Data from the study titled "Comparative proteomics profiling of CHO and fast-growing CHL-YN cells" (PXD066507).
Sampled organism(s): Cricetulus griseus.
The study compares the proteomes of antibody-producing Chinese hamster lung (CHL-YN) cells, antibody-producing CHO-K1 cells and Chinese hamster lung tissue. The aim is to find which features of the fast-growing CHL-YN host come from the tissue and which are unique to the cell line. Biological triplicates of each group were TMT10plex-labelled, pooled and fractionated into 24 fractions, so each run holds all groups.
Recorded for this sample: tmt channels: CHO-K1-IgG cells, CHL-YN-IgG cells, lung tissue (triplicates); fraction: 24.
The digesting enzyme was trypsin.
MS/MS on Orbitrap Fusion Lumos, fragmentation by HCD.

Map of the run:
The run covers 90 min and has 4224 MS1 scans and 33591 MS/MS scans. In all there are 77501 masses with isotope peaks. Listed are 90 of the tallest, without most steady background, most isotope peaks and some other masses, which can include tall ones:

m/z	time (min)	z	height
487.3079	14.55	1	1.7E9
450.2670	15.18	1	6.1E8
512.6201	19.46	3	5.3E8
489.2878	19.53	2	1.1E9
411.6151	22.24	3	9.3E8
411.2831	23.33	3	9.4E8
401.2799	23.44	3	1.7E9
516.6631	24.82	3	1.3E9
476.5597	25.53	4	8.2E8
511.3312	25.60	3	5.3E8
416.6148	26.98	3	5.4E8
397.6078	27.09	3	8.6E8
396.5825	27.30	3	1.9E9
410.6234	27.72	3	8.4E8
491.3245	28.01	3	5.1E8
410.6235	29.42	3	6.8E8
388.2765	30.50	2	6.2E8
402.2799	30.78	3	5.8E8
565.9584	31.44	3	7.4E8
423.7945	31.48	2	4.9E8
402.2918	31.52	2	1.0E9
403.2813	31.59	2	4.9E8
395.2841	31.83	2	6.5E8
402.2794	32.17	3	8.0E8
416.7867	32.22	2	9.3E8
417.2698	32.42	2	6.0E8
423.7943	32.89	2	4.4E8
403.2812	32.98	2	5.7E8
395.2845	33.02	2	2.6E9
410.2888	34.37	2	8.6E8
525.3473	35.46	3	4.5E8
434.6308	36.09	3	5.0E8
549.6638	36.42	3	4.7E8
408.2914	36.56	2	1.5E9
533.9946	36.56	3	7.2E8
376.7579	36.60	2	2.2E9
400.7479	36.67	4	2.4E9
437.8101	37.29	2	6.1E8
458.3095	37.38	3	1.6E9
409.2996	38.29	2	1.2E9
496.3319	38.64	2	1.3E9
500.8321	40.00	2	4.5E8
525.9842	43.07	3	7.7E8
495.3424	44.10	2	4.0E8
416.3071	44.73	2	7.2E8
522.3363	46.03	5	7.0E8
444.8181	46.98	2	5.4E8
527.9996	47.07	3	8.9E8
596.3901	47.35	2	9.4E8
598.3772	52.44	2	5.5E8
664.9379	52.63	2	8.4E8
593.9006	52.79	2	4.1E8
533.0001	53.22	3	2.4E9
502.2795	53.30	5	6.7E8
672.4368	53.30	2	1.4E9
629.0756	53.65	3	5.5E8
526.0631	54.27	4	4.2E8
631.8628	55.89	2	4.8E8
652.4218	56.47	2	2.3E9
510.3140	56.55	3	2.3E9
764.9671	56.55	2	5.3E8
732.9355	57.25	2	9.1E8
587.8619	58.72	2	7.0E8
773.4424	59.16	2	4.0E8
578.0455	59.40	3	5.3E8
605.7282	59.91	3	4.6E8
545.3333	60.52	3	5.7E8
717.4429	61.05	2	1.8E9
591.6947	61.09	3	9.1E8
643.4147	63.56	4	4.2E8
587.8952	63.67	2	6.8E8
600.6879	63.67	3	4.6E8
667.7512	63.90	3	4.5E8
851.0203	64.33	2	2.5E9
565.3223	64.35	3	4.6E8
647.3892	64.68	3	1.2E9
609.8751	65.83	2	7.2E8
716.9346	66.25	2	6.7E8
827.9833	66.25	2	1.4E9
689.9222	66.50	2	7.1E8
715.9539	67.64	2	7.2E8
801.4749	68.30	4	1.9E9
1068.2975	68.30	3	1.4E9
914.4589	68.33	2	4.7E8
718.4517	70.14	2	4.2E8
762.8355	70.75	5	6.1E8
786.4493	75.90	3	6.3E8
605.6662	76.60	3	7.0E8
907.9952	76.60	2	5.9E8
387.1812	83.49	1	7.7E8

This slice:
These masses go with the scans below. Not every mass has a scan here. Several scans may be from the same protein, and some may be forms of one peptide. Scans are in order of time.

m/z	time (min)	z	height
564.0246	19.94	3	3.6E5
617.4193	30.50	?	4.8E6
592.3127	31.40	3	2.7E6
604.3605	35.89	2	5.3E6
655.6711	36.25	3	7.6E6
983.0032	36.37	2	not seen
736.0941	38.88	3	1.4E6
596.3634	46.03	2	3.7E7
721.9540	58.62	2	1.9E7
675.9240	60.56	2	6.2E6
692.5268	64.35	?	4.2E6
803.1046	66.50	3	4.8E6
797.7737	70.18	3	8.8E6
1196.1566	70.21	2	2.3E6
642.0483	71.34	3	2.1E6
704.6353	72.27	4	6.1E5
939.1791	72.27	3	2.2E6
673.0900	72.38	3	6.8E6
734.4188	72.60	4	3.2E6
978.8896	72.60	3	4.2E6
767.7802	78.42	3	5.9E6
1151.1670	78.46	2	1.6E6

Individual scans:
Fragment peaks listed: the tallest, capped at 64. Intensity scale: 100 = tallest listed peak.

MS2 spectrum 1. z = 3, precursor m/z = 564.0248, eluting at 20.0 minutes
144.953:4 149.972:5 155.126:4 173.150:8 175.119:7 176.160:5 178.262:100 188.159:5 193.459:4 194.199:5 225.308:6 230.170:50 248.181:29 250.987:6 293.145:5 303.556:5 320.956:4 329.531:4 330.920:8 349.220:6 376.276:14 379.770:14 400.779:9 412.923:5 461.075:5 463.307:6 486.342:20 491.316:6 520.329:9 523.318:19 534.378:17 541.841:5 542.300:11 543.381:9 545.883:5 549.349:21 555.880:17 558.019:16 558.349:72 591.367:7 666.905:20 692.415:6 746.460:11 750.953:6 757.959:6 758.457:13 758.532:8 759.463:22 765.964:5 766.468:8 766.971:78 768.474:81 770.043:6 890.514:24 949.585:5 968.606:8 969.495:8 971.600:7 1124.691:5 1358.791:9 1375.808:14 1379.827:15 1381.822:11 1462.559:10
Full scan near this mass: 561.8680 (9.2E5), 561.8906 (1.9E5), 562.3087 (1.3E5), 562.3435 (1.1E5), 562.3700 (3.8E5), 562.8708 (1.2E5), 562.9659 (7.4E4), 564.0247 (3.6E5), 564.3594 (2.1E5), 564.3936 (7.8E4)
What each peak is:
y1	376.276
y2	463.307
y3	520.329
y4	591.367
y5	692.415
y7	890.514
b3(2+)	400.779
b5-17(2+)	491.316
b6-17(2+)	541.841
p-18(3+)	558.019
p-17(3+)	558.349
whole tag	230.170
Candidate: [TMT6plex]-K[TMT6plex]GRPTTAGSK[TMT6plex]
Confidence in the match: 90%
Runners-up: nothing close

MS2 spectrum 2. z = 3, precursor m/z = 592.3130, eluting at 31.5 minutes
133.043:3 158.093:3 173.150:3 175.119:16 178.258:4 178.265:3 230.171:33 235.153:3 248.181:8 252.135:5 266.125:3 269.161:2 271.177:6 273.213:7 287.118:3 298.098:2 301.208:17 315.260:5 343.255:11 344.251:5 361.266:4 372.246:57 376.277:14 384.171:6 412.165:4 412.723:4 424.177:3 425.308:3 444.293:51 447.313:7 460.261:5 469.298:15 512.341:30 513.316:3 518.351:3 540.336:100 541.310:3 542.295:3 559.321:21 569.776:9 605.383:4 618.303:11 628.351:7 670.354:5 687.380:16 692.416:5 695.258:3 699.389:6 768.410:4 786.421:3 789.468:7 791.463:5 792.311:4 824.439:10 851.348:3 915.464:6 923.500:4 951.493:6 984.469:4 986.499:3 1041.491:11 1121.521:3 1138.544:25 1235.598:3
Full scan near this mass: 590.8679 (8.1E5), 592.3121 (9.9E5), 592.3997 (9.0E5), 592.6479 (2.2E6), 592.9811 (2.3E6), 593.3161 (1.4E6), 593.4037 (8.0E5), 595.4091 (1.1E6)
What each peak is:
y1	175.119
y4	444.293
y5	559.321
y6	687.380
y7	824.439
y7(2+)	412.723
y8	984.469
y9	1041.491
y10	1138.544
y10(2+)	569.776
y11	1235.598
y11(2+)	618.303
b1	301.208
b2	372.246
b3	469.298
b4	540.336
b7	791.463
b8	951.493
y1-17	158.093
y2-17	271.177
y5-17	542.295
y6-17	670.354
y10-17	1121.521
a1	273.213
a2	344.251
a4	512.341
a8	923.500
int. PPG	252.135
int. HQ	266.125
int. C[Carbamidomethyl]H	298.098
int. PPGC[Carbamidomethyl]	412.165
int. PGC[Carbamidomethyl]HQN[Deamidated]	695.258
immonium C(cam)	133.043
whole tag	230.171
Candidate: [TMT6plex]-AAPAPPGC[Carbamidomethyl]HQN[Deamidated]GVIR
Confidence in the match: 99%
Runners-up: nothing close

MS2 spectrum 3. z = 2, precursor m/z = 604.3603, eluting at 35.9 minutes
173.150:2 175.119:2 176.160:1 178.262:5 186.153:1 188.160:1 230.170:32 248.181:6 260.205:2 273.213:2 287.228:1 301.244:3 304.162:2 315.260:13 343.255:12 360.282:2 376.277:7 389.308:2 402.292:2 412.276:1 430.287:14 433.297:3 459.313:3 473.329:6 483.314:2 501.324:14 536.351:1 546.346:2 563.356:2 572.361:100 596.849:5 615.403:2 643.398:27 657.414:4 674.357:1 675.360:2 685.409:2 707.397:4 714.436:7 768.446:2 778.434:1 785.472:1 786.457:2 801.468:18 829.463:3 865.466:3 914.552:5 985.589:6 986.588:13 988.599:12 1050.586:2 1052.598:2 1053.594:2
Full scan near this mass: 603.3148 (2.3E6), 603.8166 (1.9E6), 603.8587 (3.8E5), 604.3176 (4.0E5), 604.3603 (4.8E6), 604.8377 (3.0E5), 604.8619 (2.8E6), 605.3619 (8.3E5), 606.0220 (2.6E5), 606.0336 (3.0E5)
What each peak is:
y1	376.277
y4	707.397
y5	778.434
y6	865.466
b1	343.255
b2	430.287
b3	501.324
b5	685.409
y2-64	459.313
y3-64	546.346
y4-64	643.398
y5-64	714.436
y6-64	801.468
b2-18	412.276
b3-18	483.314
b6-64	768.446
a1	315.260
a2	402.292
a3	473.329
a5	657.414
p-64(2+)	572.361
whole tag	230.170
Candidate: [TMT6plex]-ISAPSM[Oxidation]K[TMT6plex]
Confidence in the match: 99%
Runners-up: nothing close

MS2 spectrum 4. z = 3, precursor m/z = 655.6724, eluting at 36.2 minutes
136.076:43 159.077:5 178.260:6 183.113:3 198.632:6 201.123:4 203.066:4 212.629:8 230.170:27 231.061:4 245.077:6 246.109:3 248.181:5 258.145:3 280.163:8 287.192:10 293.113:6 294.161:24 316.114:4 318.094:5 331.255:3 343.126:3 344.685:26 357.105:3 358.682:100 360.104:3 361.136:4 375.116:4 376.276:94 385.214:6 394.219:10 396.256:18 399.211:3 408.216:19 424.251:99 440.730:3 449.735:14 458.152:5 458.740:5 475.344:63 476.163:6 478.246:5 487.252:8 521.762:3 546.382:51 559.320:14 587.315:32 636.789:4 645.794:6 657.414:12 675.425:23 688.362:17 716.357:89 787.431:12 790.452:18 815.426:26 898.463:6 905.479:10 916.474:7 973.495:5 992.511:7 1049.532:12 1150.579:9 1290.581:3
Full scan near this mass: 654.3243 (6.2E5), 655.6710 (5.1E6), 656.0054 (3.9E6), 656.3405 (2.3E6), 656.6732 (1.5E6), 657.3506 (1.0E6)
What each peak is:
y1	376.276
y2	475.344
y3	546.382
y4	675.425
y5	790.452
y6	905.479
y7	992.511
y8	1049.532
y9	1150.579
b1	287.192
b2	424.251
b2(2+)	212.629
b3	587.315
b3(2+)	294.161
b4	716.357
b4(2+)	358.682
b5	815.426
b5(2+)	408.216
b6	916.474
b6(2+)	458.740
b7	973.495
b7(2+)	487.252
b10	1290.581
b10(2+)	645.794
y4-18	657.414
b5-18(2+)	399.211
b6-18	898.463
b6-18(2+)	449.735
b7-18(2+)	478.246
b8-18(2+)	521.762
b10-18(2+)	636.789
a2	396.256
a3	559.320
a4	688.362
a5	787.431
int. TG	159.077
int. VT-18	183.113
int. VT	201.123
int. SD	203.066
int. DD	231.061
int. DE	245.077
int. TGS	246.109
int. VTG	258.145
int. YE	293.113
int. DEA	316.114
int. SDD	318.094
int. DDE	360.104
int. TGSD	361.136
int. GSDD	375.116
immonium Y	136.076
whole tag	230.170
Candidate: [TMT6plex]-GHYEVTGSDDEAVK[TMT6plex]
Confidence in the match: 99%
Runners-up: nothing close

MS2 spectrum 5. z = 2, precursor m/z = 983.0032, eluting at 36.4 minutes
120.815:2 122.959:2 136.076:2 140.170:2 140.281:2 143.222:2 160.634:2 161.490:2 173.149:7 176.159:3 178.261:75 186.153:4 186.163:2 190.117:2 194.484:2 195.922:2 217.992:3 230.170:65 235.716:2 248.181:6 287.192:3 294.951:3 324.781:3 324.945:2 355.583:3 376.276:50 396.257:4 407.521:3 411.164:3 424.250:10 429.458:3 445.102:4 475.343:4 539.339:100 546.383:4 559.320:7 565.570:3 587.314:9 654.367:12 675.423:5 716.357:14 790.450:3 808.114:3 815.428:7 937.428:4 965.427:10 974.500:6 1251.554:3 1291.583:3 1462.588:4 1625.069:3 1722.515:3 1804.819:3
Same neutral mass as scan 4, at another charge and at about the same time. Recurring here: that scan's b3, b4, b5, y1, y2, y3, y4 and y5.
What each peak is:
y1	376.276
y2	475.343
y3	546.383
y4	675.423
y5	790.450
b1	287.192
b2	424.250
b3	587.314
b4	716.357
b5	815.428
a2	396.257
a3	559.320
immonium Y	136.076
whole tag	230.170
Candidate: [TMT6plex]-GHYEVTGSDDEAVK[TMT6plex]
Confidence in the match: 99%
Runners-up: nothing close

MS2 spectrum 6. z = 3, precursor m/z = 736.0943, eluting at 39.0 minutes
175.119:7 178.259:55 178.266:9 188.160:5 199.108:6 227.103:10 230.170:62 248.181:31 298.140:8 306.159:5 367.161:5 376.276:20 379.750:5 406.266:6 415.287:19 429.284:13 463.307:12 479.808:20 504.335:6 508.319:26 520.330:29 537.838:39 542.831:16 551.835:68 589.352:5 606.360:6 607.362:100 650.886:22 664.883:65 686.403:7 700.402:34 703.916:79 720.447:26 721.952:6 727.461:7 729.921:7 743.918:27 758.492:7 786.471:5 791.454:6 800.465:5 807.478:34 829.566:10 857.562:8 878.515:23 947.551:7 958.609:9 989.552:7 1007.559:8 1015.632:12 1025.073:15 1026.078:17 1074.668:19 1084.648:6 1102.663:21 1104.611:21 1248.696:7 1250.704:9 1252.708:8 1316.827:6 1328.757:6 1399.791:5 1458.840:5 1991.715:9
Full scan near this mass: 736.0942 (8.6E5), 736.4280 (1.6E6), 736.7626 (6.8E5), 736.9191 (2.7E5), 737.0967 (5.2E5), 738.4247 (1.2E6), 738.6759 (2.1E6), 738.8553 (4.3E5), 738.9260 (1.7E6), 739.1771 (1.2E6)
What each peak is:
y1	376.276
y2	463.307
y3	520.330
y4	607.362
y5	720.447
y6	807.478
y7	878.515
y8	1007.559
y9	1104.611
b4	758.492
b4(2+)	379.750
b5	857.562
b5(2+)	429.284
b6	958.609
b6(2+)	479.808
b7	1015.632
b7(2+)	508.319
b8	1102.663
b8(2+)	551.835
b10	1328.757
b10(2+)	664.883
b11	1399.791
b11(2+)	700.402
b12(2+)	743.918
b13(2+)	800.465
y4-18	589.352
y8-18	989.552
b8-18	1084.648
b8-18(2+)	542.831
b13-18(2+)	791.454
a5	829.566
a8	1074.668
int. PE-28	199.108
int. PE	227.103
int. PEA	298.140
int. K[TMT6plex]G	415.287
whole tag	230.170
Candidate: [TMT6plex]-GK[TMT6plex]GGVTGSPEASISGSK[TMT6plex]
Confidence in the match: 99%
Runners-up: nothing close

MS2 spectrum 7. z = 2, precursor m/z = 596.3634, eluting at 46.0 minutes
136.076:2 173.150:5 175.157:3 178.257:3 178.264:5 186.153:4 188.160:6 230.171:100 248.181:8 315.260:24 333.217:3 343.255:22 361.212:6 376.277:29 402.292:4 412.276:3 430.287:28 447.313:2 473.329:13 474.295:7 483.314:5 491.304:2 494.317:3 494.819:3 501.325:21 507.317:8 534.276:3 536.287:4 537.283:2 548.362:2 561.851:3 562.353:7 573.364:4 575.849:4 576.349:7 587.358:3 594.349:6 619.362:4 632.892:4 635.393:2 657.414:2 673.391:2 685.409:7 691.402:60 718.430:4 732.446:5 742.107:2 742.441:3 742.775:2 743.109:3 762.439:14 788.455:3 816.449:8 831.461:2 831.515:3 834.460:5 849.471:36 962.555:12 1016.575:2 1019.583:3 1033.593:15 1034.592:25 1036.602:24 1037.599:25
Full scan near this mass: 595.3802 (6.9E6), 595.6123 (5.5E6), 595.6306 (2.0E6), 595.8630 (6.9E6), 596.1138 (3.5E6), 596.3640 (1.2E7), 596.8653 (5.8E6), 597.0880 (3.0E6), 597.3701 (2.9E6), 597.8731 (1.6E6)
Compared with scan 3, the neutral mass is about 15.99 Da lighter. Shared peaks include that scan's b1, b2, b3, b5 and y1. Moved by the same mass: that scan's y4 to 691.402, y5 to 762.439, y6 to 849.471.
What each peak is:
y1	376.277
y2	507.317
y3	594.349
y4	691.402
y5	762.439
y6	849.471
b1	343.255
b2	430.287
b3	501.325
b5	685.409
b6	816.449
y4-18	673.391
y6-18	831.461
b2-18	412.276
b3-18	483.314
a1	315.260
a2	402.292
a3	473.329
a5	657.414
a6	788.455
p-18(2+)	587.358
whole tag	230.171
Candidate: [TMT6plex]-ISAPSMK[TMT6plex]
Confidence in the match: 99%
Runners-up: nothing close

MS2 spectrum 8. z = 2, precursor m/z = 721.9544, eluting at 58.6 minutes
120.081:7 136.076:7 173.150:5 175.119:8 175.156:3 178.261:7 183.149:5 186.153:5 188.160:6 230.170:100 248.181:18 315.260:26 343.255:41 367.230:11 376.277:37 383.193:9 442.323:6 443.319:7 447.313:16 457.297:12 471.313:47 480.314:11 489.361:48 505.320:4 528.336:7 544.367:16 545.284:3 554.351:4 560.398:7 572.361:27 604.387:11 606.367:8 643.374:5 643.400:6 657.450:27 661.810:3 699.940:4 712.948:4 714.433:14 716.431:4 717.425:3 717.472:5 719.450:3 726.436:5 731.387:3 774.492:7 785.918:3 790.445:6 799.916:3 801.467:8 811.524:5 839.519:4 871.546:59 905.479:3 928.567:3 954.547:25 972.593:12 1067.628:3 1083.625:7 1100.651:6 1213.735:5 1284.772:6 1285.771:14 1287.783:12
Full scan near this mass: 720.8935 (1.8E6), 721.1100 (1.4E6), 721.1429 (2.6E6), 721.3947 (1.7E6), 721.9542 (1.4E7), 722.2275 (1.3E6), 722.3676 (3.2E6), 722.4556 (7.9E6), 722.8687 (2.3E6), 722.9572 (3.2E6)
What each peak is:
y1	376.277
y2	489.361
y3	604.387
y4	717.472
y5	774.492
y6	871.546
y7	972.593
y8	1100.651
b1	343.255
b2	471.313
b3	572.361
b5	726.436
b6	839.519
b7	954.547
b8	1067.628
y8-17	1083.625
b3-18	554.351
a1	315.260
a2	443.319
a3	544.367
a6	811.524
p-18(2+)	712.948
int. PGLD	383.193
whole tag	230.170
Candidate: [TMT6plex]-LQTPGLDLK[TMT6plex]
Confidence in the match: 99%
Runners-up: nothing close

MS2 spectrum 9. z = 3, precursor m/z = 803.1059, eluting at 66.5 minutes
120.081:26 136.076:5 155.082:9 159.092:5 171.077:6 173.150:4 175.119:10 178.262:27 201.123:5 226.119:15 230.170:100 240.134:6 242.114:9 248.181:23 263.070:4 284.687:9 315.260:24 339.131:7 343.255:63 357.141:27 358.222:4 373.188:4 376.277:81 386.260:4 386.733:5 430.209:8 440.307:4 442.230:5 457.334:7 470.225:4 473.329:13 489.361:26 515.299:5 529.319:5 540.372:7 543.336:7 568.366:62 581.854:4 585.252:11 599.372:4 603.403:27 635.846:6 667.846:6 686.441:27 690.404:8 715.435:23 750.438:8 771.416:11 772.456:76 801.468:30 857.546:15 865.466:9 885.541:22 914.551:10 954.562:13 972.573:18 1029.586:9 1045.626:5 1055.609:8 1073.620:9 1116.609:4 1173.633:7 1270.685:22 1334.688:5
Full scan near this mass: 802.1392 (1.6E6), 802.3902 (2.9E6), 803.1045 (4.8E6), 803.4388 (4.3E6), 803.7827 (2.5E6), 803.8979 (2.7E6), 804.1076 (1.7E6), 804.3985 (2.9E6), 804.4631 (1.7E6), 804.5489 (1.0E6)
What each peak is:
y1	376.277
y2	489.361
y3	603.403
y4	750.438
y5	865.466
y10	1334.688
y10(2+)	667.846
b1	343.255
b2	440.307
b3	568.366
b4	715.435
b5	772.456
b6	885.541
b7	972.573
b8	1073.620
y4-64	686.441
y5-64	801.468
y6-64	914.551
y7-64	1029.586
y8-64	1116.609
y9-64	1173.633
y10-64	1270.685
y10-64(2+)	635.846
b7-18	954.562
b8-18	1055.609
a1	315.260
a3	540.372
a6	857.546
a8	1045.626
int. PG	155.082
int. IS	201.123
int. PQ	226.119
int. PGS	242.114
int. DM[Oxidation]	263.070
int. PGSD	357.141
int. PQF	373.188
int. PQFG	430.209
int. PGSDL	470.225
int. PGSDLD	585.252
immonium F	120.081
whole tag	230.170
Candidate: [TMT6plex]-LPQFGISTPGSDLDM[Oxidation]NIK[TMT6plex]
Confidence in the match: 99%
Runners-up: nothing close

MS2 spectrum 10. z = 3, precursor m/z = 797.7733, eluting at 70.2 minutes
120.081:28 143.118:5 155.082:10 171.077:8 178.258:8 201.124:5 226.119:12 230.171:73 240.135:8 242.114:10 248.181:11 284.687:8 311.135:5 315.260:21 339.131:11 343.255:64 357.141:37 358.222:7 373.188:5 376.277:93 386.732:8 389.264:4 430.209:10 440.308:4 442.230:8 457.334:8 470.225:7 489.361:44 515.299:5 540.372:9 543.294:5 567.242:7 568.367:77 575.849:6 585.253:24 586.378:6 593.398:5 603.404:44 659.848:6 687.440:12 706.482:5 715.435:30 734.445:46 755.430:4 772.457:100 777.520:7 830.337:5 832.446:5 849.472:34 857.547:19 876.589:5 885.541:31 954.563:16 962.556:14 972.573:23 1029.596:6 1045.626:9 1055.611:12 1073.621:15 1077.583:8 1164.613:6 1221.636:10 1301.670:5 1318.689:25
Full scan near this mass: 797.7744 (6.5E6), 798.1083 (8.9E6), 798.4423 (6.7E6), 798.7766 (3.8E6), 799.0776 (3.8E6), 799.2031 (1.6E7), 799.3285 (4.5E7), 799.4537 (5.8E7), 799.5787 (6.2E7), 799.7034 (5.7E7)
Compared with scan 9, the neutral mass is about 16.00 Da lighter. Shared peaks include scan 9's b4, b5, b6, b7, b8, y1, y2 and y3. Moved by the same mass, divided by the ion's charge: scan 9's y4 to 734.445, y5 to 849.472, y10 to 1318.689, y10(2+) to 659.848.
What each peak is:
y1	376.277
y2	489.361
y3	603.404
y4	734.445
y5	849.472
y6	962.556
y7	1077.583
y8	1164.613
y9	1221.636
y10	1318.689
y10(2+)	659.848
b1	343.255
b2	440.308
b3	568.367
b4	715.435
b5	772.457
b6	885.541
b7	972.573
b8	1073.621
y3-17	586.378
y5-17	832.446
y10-17	1301.670
b5-17	755.430
b7-18	954.563
b8-18	1055.611
a1	315.260
a3	540.372
a4	687.440
a6	857.547
a8	1045.626
int. PG	155.082
int. IS	201.124
int. PQ	226.119
int. PGS	242.114
int. PGSD	357.141
int. PQF	373.188
int. PQFG	430.209
int. PGSDL	470.225
int. PQFGI	543.294
int. PGSDLD	585.253
immonium F	120.081
whole tag	230.171
Candidate: [TMT6plex]-LPQFGISTPGSDLDMNIK[TMT6plex]
Confidence in the match: 99%
Runners-up: nothing close

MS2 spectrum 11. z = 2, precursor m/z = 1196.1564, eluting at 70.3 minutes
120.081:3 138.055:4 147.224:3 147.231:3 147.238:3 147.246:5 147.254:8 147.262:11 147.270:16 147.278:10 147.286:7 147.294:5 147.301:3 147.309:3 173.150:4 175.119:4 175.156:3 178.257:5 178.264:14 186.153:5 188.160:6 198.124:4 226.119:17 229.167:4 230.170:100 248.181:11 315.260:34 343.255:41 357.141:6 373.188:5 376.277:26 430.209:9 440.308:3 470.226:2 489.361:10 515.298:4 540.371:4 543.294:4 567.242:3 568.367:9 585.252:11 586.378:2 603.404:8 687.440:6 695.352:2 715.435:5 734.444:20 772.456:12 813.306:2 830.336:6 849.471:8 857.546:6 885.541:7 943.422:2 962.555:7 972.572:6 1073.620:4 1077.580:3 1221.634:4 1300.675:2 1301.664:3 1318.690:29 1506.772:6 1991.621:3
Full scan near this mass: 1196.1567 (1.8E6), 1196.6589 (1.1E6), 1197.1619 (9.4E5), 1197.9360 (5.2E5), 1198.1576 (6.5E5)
The same neutral mass as scan 10, at another charge and at about the same time. Shared peaks include that scan's y2, y3, y4, y5, y6, y7, y9 and y10.
What each peak is:
y1	376.277
y2	489.361
y3	603.404
y4	734.444
y5	849.471
y6	962.555
y7	1077.580
y9	1221.634
y10	1318.690
y12	1506.772
b1	343.255
b2	440.308
b3	568.367
b4	715.435
b5	772.456
b6	885.541
b7	972.572
b8	1073.620
y3-17	586.378
y10-18	1300.675
y10-17	1301.664
a1	315.260
a3	540.371
a4	687.440
a6	857.546
int. PQ-28	198.124
int. PQ	226.119
int. PGSD	357.141
int. PQF	373.188
int. PQFG	430.209
int. PGSDL	470.226
int. PQFGI	543.294
int. PGSDLD	585.252
immonium F	120.081
whole tag	230.170
Candidate: [TMT6plex]-LPQFGISTPGSDLDMNIK[TMT6plex]
Confidence in the match: 99%
Runners-up: nothing close

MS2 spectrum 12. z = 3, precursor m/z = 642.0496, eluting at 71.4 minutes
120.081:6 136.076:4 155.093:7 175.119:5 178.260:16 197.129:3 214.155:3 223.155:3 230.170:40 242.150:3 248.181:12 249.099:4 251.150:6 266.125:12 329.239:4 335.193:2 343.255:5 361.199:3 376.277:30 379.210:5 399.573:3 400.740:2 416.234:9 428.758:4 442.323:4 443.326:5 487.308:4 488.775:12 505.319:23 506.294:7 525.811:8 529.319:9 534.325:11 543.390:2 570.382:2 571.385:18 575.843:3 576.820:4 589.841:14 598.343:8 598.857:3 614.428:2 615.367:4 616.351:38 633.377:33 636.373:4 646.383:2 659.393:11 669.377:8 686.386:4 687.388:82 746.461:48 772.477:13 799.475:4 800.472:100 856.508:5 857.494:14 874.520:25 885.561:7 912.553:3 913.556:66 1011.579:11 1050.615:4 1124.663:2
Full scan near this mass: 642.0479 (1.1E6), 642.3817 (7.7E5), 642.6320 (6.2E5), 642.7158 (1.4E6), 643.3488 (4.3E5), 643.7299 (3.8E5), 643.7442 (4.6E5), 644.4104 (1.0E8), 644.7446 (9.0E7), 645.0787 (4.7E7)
What each peak is:
y1	376.277
y2	505.319
y3	633.377
y4	746.461
y5	874.520
y6	1011.579
y6(2+)	506.294
y7	1124.663
b2	416.234
b3	529.319
b4	616.351
b5	687.388
b6	800.472
b7	913.556
b8	1050.615
b8(2+)	525.811
b9(2+)	589.841
b10(2+)	646.383
y2-18	487.308
y3-18	615.367
y5-18	856.508
y5-17	857.494
y5-18(2+)	428.758
b4-18	598.343
b5-18	669.377
a5	659.393
a6	772.477
a7	885.561
p-17(3+)	636.373
int. QL-28	214.155
int. LH-28	223.155
int. QL	242.150
int. LH	251.150
int. HQ	266.125
int. LHQ	379.210
whole tag	230.170
Candidate: [TMT6plex]-GELSALLHQLQEK[TMT6plex]
Confidence in the match: 99%
Runners-up: nothing close

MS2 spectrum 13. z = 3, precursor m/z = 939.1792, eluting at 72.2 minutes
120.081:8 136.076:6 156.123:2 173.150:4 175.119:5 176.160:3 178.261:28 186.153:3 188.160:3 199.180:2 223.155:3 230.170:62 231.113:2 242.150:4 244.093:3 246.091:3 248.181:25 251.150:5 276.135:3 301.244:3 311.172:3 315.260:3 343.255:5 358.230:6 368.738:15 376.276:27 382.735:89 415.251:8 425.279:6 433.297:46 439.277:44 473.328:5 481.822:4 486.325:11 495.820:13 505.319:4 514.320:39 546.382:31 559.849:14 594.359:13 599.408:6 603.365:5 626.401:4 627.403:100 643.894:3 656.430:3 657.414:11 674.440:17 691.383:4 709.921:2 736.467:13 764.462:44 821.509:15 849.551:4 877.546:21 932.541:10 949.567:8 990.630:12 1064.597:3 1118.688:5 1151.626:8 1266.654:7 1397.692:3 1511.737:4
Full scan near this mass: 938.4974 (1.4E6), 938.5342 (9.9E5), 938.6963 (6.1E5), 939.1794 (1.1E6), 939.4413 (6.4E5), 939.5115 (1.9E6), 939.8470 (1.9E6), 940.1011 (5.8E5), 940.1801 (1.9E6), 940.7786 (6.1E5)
What each peak is:
y1	376.276
y2	433.297
y3	546.382
y4	674.440
y5	821.509
y6	949.567
y7	1064.597
y8	1151.626
y9	1266.654
y10	1397.692
y11	1511.737
b1	358.230
b2	415.251
b3	514.320
b4	627.403
b5	764.462
b5(2+)	382.735
b6	877.546
b6(2+)	439.277
b7	990.630
b7(2+)	495.820
b8	1118.688
b8(2+)	559.849
b9(2+)	603.365
b11(2+)	709.921
y4-18	656.430
y4-17	657.414
y6-17	932.541
b9-18(2+)	594.359
b10-18(2+)	643.894
a3	486.325
a4	599.408
a5	736.467
a6	849.551
int. LH-28	223.155
int. LQ	242.150
int. DQ	244.093
int. NM	246.091
int. LH	251.150
int. QF	276.135
immonium F	120.081
whole tag	230.170
Candidate: [TMT6plex]-QGVLHLLQSVNMDSDQFQLGK[TMT6plex]
Confidence in the match: 99%
Runners-up: nothing close

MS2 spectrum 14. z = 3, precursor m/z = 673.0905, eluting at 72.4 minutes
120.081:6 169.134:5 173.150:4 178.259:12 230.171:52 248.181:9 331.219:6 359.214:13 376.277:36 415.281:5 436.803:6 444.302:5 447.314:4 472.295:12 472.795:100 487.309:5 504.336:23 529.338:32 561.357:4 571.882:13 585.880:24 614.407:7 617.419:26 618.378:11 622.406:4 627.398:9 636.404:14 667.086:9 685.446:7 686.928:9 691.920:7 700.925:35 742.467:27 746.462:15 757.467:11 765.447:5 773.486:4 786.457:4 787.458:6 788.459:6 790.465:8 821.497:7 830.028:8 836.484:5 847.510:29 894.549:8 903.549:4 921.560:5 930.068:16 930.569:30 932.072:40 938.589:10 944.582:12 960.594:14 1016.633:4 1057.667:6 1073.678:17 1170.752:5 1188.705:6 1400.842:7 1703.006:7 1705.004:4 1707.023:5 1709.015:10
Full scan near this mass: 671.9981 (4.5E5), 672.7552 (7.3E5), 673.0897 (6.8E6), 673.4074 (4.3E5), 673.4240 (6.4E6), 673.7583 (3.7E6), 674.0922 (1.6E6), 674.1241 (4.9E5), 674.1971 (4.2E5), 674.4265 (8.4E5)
What each peak is:
y1	376.277
y2	504.336
y3	617.419
y4	746.462
y5	847.510
y6	960.594
y7	1073.678
y8	1188.705
y9(2+)	773.486
y10(2+)	830.028
b1	359.214
b2	472.295
b3(2+)	415.281
b4	944.582
b4(2+)	472.795
b5	1057.667
b5(2+)	529.338
b6	1170.752
b6(2+)	585.880
b7(2+)	636.404
b8	1400.842
b8(2+)	700.925
b9(2+)	757.467
b10(2+)	821.497
y2-17	487.309
b7-18(2+)	627.398
b8-18(2+)	691.920
a1	331.219
a2	444.302
p-18(3+)	667.086
whole tag	230.171
Candidate: [TMT6plex]-ELK[TMT6plex]DLLTELQK[TMT6plex]
Confidence in the match: 99%
Runners-up: nothing close

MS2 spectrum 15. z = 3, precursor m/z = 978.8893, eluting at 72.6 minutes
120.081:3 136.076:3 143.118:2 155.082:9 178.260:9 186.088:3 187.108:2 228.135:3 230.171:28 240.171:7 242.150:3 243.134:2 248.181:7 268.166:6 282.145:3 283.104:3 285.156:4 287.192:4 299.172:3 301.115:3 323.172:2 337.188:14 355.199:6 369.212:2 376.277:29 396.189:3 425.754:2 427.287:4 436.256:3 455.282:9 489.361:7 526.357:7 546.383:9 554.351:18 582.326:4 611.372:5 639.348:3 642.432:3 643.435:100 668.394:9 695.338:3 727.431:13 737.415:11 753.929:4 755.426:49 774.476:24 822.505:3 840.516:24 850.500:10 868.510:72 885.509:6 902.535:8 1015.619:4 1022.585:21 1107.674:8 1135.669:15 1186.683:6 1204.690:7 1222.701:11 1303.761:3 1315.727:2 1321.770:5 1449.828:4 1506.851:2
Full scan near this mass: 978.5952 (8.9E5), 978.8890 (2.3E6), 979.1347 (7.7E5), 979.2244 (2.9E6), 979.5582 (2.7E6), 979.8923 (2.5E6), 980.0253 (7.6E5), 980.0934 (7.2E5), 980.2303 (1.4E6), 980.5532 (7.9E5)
What each peak is:
y1	376.277
y2	489.361
y3	546.383
y4	643.435
y5	774.476
y6	902.535
y7	1015.619
y9	1186.683
y10	1315.727
b1	287.192
b3	455.282
b4	554.351
b5	611.372
b6	668.394
b7	755.426
b8	868.510
b10	1022.585
b11	1135.669
b12	1222.701
b13	1321.770
b14	1449.828
b15	1506.851
y6-17	885.509
b7-18	737.415
b8-18	850.500
b12-18	1204.690
b13-18	1303.761
a3	427.287
a4	526.357
a7	727.431
a8	840.516
a11	1107.674
int. PG	155.082
int. QG	186.088
int. SV	187.108
int. VQ	228.135
int. LQ	242.150
int. LE	243.134
int. PAV	268.166
int. EGN-18	283.104
int. VQG	285.156
int. QGL	299.172
int. EGN	301.115
int. GSLP	355.199
int. PGISVQ	582.326
whole tag	230.171
Candidate: [TMT6plex]-GPAVGGSLPGISVQGLEGNLQMPGIK[TMT6plex]
Confidence in the match: 99%
Runners-up: nothing close

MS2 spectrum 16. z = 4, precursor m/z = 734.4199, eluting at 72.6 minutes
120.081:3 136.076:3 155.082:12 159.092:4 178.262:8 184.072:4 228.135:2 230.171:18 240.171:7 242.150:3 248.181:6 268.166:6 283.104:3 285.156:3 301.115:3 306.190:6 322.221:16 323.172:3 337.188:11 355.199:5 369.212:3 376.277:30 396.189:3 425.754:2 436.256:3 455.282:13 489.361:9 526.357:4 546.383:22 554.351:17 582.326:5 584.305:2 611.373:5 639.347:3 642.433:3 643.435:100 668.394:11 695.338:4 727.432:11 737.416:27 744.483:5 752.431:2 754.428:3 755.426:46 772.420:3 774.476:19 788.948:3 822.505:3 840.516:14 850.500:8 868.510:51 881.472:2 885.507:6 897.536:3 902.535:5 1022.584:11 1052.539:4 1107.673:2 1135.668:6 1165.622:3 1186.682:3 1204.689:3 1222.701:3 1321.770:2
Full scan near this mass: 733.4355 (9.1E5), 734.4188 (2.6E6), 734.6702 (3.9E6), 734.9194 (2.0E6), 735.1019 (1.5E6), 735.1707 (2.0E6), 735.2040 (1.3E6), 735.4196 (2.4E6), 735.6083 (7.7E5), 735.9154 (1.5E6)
Same neutral mass as scan 15, at another charge and at about the same time. Shared peaks include scan 15's b13, y1, y2, y3, y4, y5, y6 and y9.
What each peak is:
y1	376.277
y2	489.361
y3	546.383
y4	643.435
y4(2+)	322.221
y5	774.476
y6	902.535
y9	1186.682
b3	455.282
b4	554.351
b5	611.373
b6	668.394
b7	755.426
b8	868.510
b10	1022.584
b11	1135.668
b12	1222.701
b13	1321.770
y6-17	885.507
b7-18	737.416
b8-18	850.500
b12-18	1204.689
a4	526.357
a7	727.432
a8	840.516
a11	1107.673
int. PG	155.082
int. VQ	228.135
int. LQ	242.150
int. PAV	268.166
int. EGN-18	283.104
int. VQG	285.156
int. EGN	301.115
int. GSLP	355.199
int. PGISVQ	582.326
whole tag	230.171
Candidate: [TMT6plex]-GPAVGGSLPGISVQGLEGNLQMPGIK[TMT6plex]
Confidence in the match: 99%
Runners-up: nothing close

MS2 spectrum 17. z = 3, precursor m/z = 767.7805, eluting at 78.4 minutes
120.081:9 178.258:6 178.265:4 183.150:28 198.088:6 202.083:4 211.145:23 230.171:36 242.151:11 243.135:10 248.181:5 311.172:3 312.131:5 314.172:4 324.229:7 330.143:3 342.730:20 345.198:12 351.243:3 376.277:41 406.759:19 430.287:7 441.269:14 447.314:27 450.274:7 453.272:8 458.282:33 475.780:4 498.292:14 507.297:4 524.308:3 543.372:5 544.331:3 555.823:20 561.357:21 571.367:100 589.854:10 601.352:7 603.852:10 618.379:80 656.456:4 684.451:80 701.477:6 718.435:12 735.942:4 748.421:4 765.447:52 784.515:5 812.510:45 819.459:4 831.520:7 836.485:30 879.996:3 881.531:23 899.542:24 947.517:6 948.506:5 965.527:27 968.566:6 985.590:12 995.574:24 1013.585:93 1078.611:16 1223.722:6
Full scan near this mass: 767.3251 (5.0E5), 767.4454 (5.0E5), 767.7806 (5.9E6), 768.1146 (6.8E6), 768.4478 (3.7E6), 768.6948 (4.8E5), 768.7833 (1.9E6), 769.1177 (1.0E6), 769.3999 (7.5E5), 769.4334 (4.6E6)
What each peak is:
y1	376.277
y2	447.314
y3	561.357
y4	618.379
y5	765.447
y6	836.485
y7	965.527
y8	1078.611
b1	345.198
b2	458.282
b3	571.367
b4	684.451
b5	812.510
b6	899.542
b7	1013.585
b9	1223.722
y3-17	544.331
y4-17	601.352
y5-17	748.421
y6-17	819.459
y7-18	947.517
y7-17	948.506
b6-18	881.531
b7-18	995.574
a2	430.287
a3	543.372
a4	656.456
a5	784.515
a7	985.590
int. PL-28	183.150
int. SN	202.083
int. PL	211.145
int. LQ	242.151
int. LE	243.135
int. QSN-18	312.131
int. LEA	314.172
int. PLL	324.229
int. QSN	330.143
int. PLLE	453.272
int. PLLEA	524.308
immonium F	120.081
whole tag	230.171
Candidate: [TMT6plex]-DIILQSNPLLEAFGNAK[TMT6plex]
Confidence in the match: 99%
Runners-up: nothing close

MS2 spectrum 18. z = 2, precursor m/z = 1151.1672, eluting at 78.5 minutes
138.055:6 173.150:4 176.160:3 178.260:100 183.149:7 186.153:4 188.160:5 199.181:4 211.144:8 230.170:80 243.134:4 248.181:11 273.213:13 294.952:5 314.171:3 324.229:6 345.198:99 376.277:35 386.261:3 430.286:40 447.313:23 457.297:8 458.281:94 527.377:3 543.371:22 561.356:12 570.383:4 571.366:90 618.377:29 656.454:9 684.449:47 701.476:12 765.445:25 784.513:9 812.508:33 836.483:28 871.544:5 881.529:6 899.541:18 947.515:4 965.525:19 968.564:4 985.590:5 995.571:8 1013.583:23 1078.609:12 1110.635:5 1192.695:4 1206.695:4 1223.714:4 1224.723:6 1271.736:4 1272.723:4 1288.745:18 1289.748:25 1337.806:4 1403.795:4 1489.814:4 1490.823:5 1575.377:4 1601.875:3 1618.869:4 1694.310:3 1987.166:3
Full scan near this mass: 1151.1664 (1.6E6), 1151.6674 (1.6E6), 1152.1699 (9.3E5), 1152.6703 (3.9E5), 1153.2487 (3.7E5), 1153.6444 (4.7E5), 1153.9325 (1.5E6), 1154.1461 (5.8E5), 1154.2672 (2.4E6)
Same neutral mass as scan 17, at another charge and at about the same time. Shared peaks include that scan's y1, y2, y3, y4, y5, y6, y7 and y8.
What each peak is:
y1	376.277
y2	447.313
y3	561.356
y4	618.377
y5	765.445
y6	836.483
y7	965.525
y8	1078.609
y10	1288.745
y12	1489.814
b1	345.198
b2	458.281
b3	571.366
b4	684.449
b5	812.508
b6	899.541
b7	1013.583
b8	1110.635
b9	1223.714
y7-18	947.515
b6-18	881.529
b7-18	995.571
b9-17	1206.695
a2	430.286
a3	543.371
a4	656.454
a5	784.513
a6	871.544
a7	985.590
int. PL-28	183.149
int. PL	211.144
int. LE	243.134
int. LEA	314.171
int. PLL	324.229
whole tag	230.170
b9 M+1	1224.723
y10 M+1	1289.748
y12 M+1	1490.823
Candidate: [TMT6plex]-DIILQSNPLLEAFGNAK[TMT6plex]
Confidence in the match: 99%
Runners-up: nothing close

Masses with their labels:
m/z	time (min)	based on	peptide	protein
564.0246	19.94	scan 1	[TMT6plex]-K[TMT6plex]GRPTTAGSK[TMT6plex]	Myo1e
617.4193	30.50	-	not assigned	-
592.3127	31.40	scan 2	[TMT6plex]-AAPAPPGC[Carbamidomethyl]HQN[Deamidated]GVIR	Myo1e
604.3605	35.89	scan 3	[TMT6plex]-ISAPSM[Oxidation]K[TMT6plex]	Ahnak
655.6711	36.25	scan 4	[TMT6plex]-GHYEVTGSDDEAVK[TMT6plex]	Ahnak
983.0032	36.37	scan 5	[TMT6plex]-GHYEVTGSDDEAVK[TMT6plex]	Ahnak
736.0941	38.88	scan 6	[TMT6plex]-GK[TMT6plex]GGVTGSPEASISGSK[TMT6plex]	Ahnak
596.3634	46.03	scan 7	[TMT6plex]-ISAPSMK[TMT6plex]	Ahnak
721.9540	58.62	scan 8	[TMT6plex]-LQTPGLDLK[TMT6plex]	Ahnak
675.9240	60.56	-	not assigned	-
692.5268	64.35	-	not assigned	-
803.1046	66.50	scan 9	[TMT6plex]-LPQFGISTPGSDLDM[Oxidation]NIK[TMT6plex]	Ahnak
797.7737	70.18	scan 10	[TMT6plex]-LPQFGISTPGSDLDMNIK[TMT6plex]	Ahnak
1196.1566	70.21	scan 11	[TMT6plex]-LPQFGISTPGSDLDMNIK[TMT6plex]	Ahnak
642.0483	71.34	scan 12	[TMT6plex]-GELSALLHQLQEK[TMT6plex]	Ktn1
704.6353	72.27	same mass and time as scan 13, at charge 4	[TMT6plex]-QGVLHLLQSVNMDSDQFQLGK[TMT6plex]	Myo1e
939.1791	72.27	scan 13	[TMT6plex]-QGVLHLLQSVNMDSDQFQLGK[TMT6plex]	Myo1e
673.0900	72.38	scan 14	[TMT6plex]-ELK[TMT6plex]DLLTELQK[TMT6plex]	Ktn1
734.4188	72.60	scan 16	[TMT6plex]-GPAVGGSLPGISVQGLEGNLQMPGIK[TMT6plex]	Ahnak
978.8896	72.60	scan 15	[TMT6plex]-GPAVGGSLPGISVQGLEGNLQMPGIK[TMT6plex]	Ahnak
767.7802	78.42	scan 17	[TMT6plex]-DIILQSNPLLEAFGNAK[TMT6plex]	Myo1e
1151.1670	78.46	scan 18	[TMT6plex]-DIILQSNPLLEAFGNAK[TMT6plex]	Myo1e

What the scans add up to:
- Scans 1, 2, 13, 17 and 18: 4 peptides of Unconventional myosin-Ie isoform X2 (Myo1e, A0A9J7GXG6). These scans cover residues 152-168, 563-572, 661-681 and 962-976 of its 1115 residues.
- Scans 3, 4, 5, 6, 7, 8, 9, 10, 11, 15 and 16: 6 peptides of Neuroblast differentiation-associated protein AHNAK isoform X20 (Ahnak, A0A9J7GVT0). These scans cover residues 4921-4927, 5004-5012, 5088-5105, 5153-5178, 5392-5408 and 5495-5508 of its 5551 residues.
- Scans 12 and 14: 2 peptides of Kinectin 1 (Ktn1, A0A8C2MDD5). These scans cover residues 325-337 and 1228-1238 of its 1350 residues.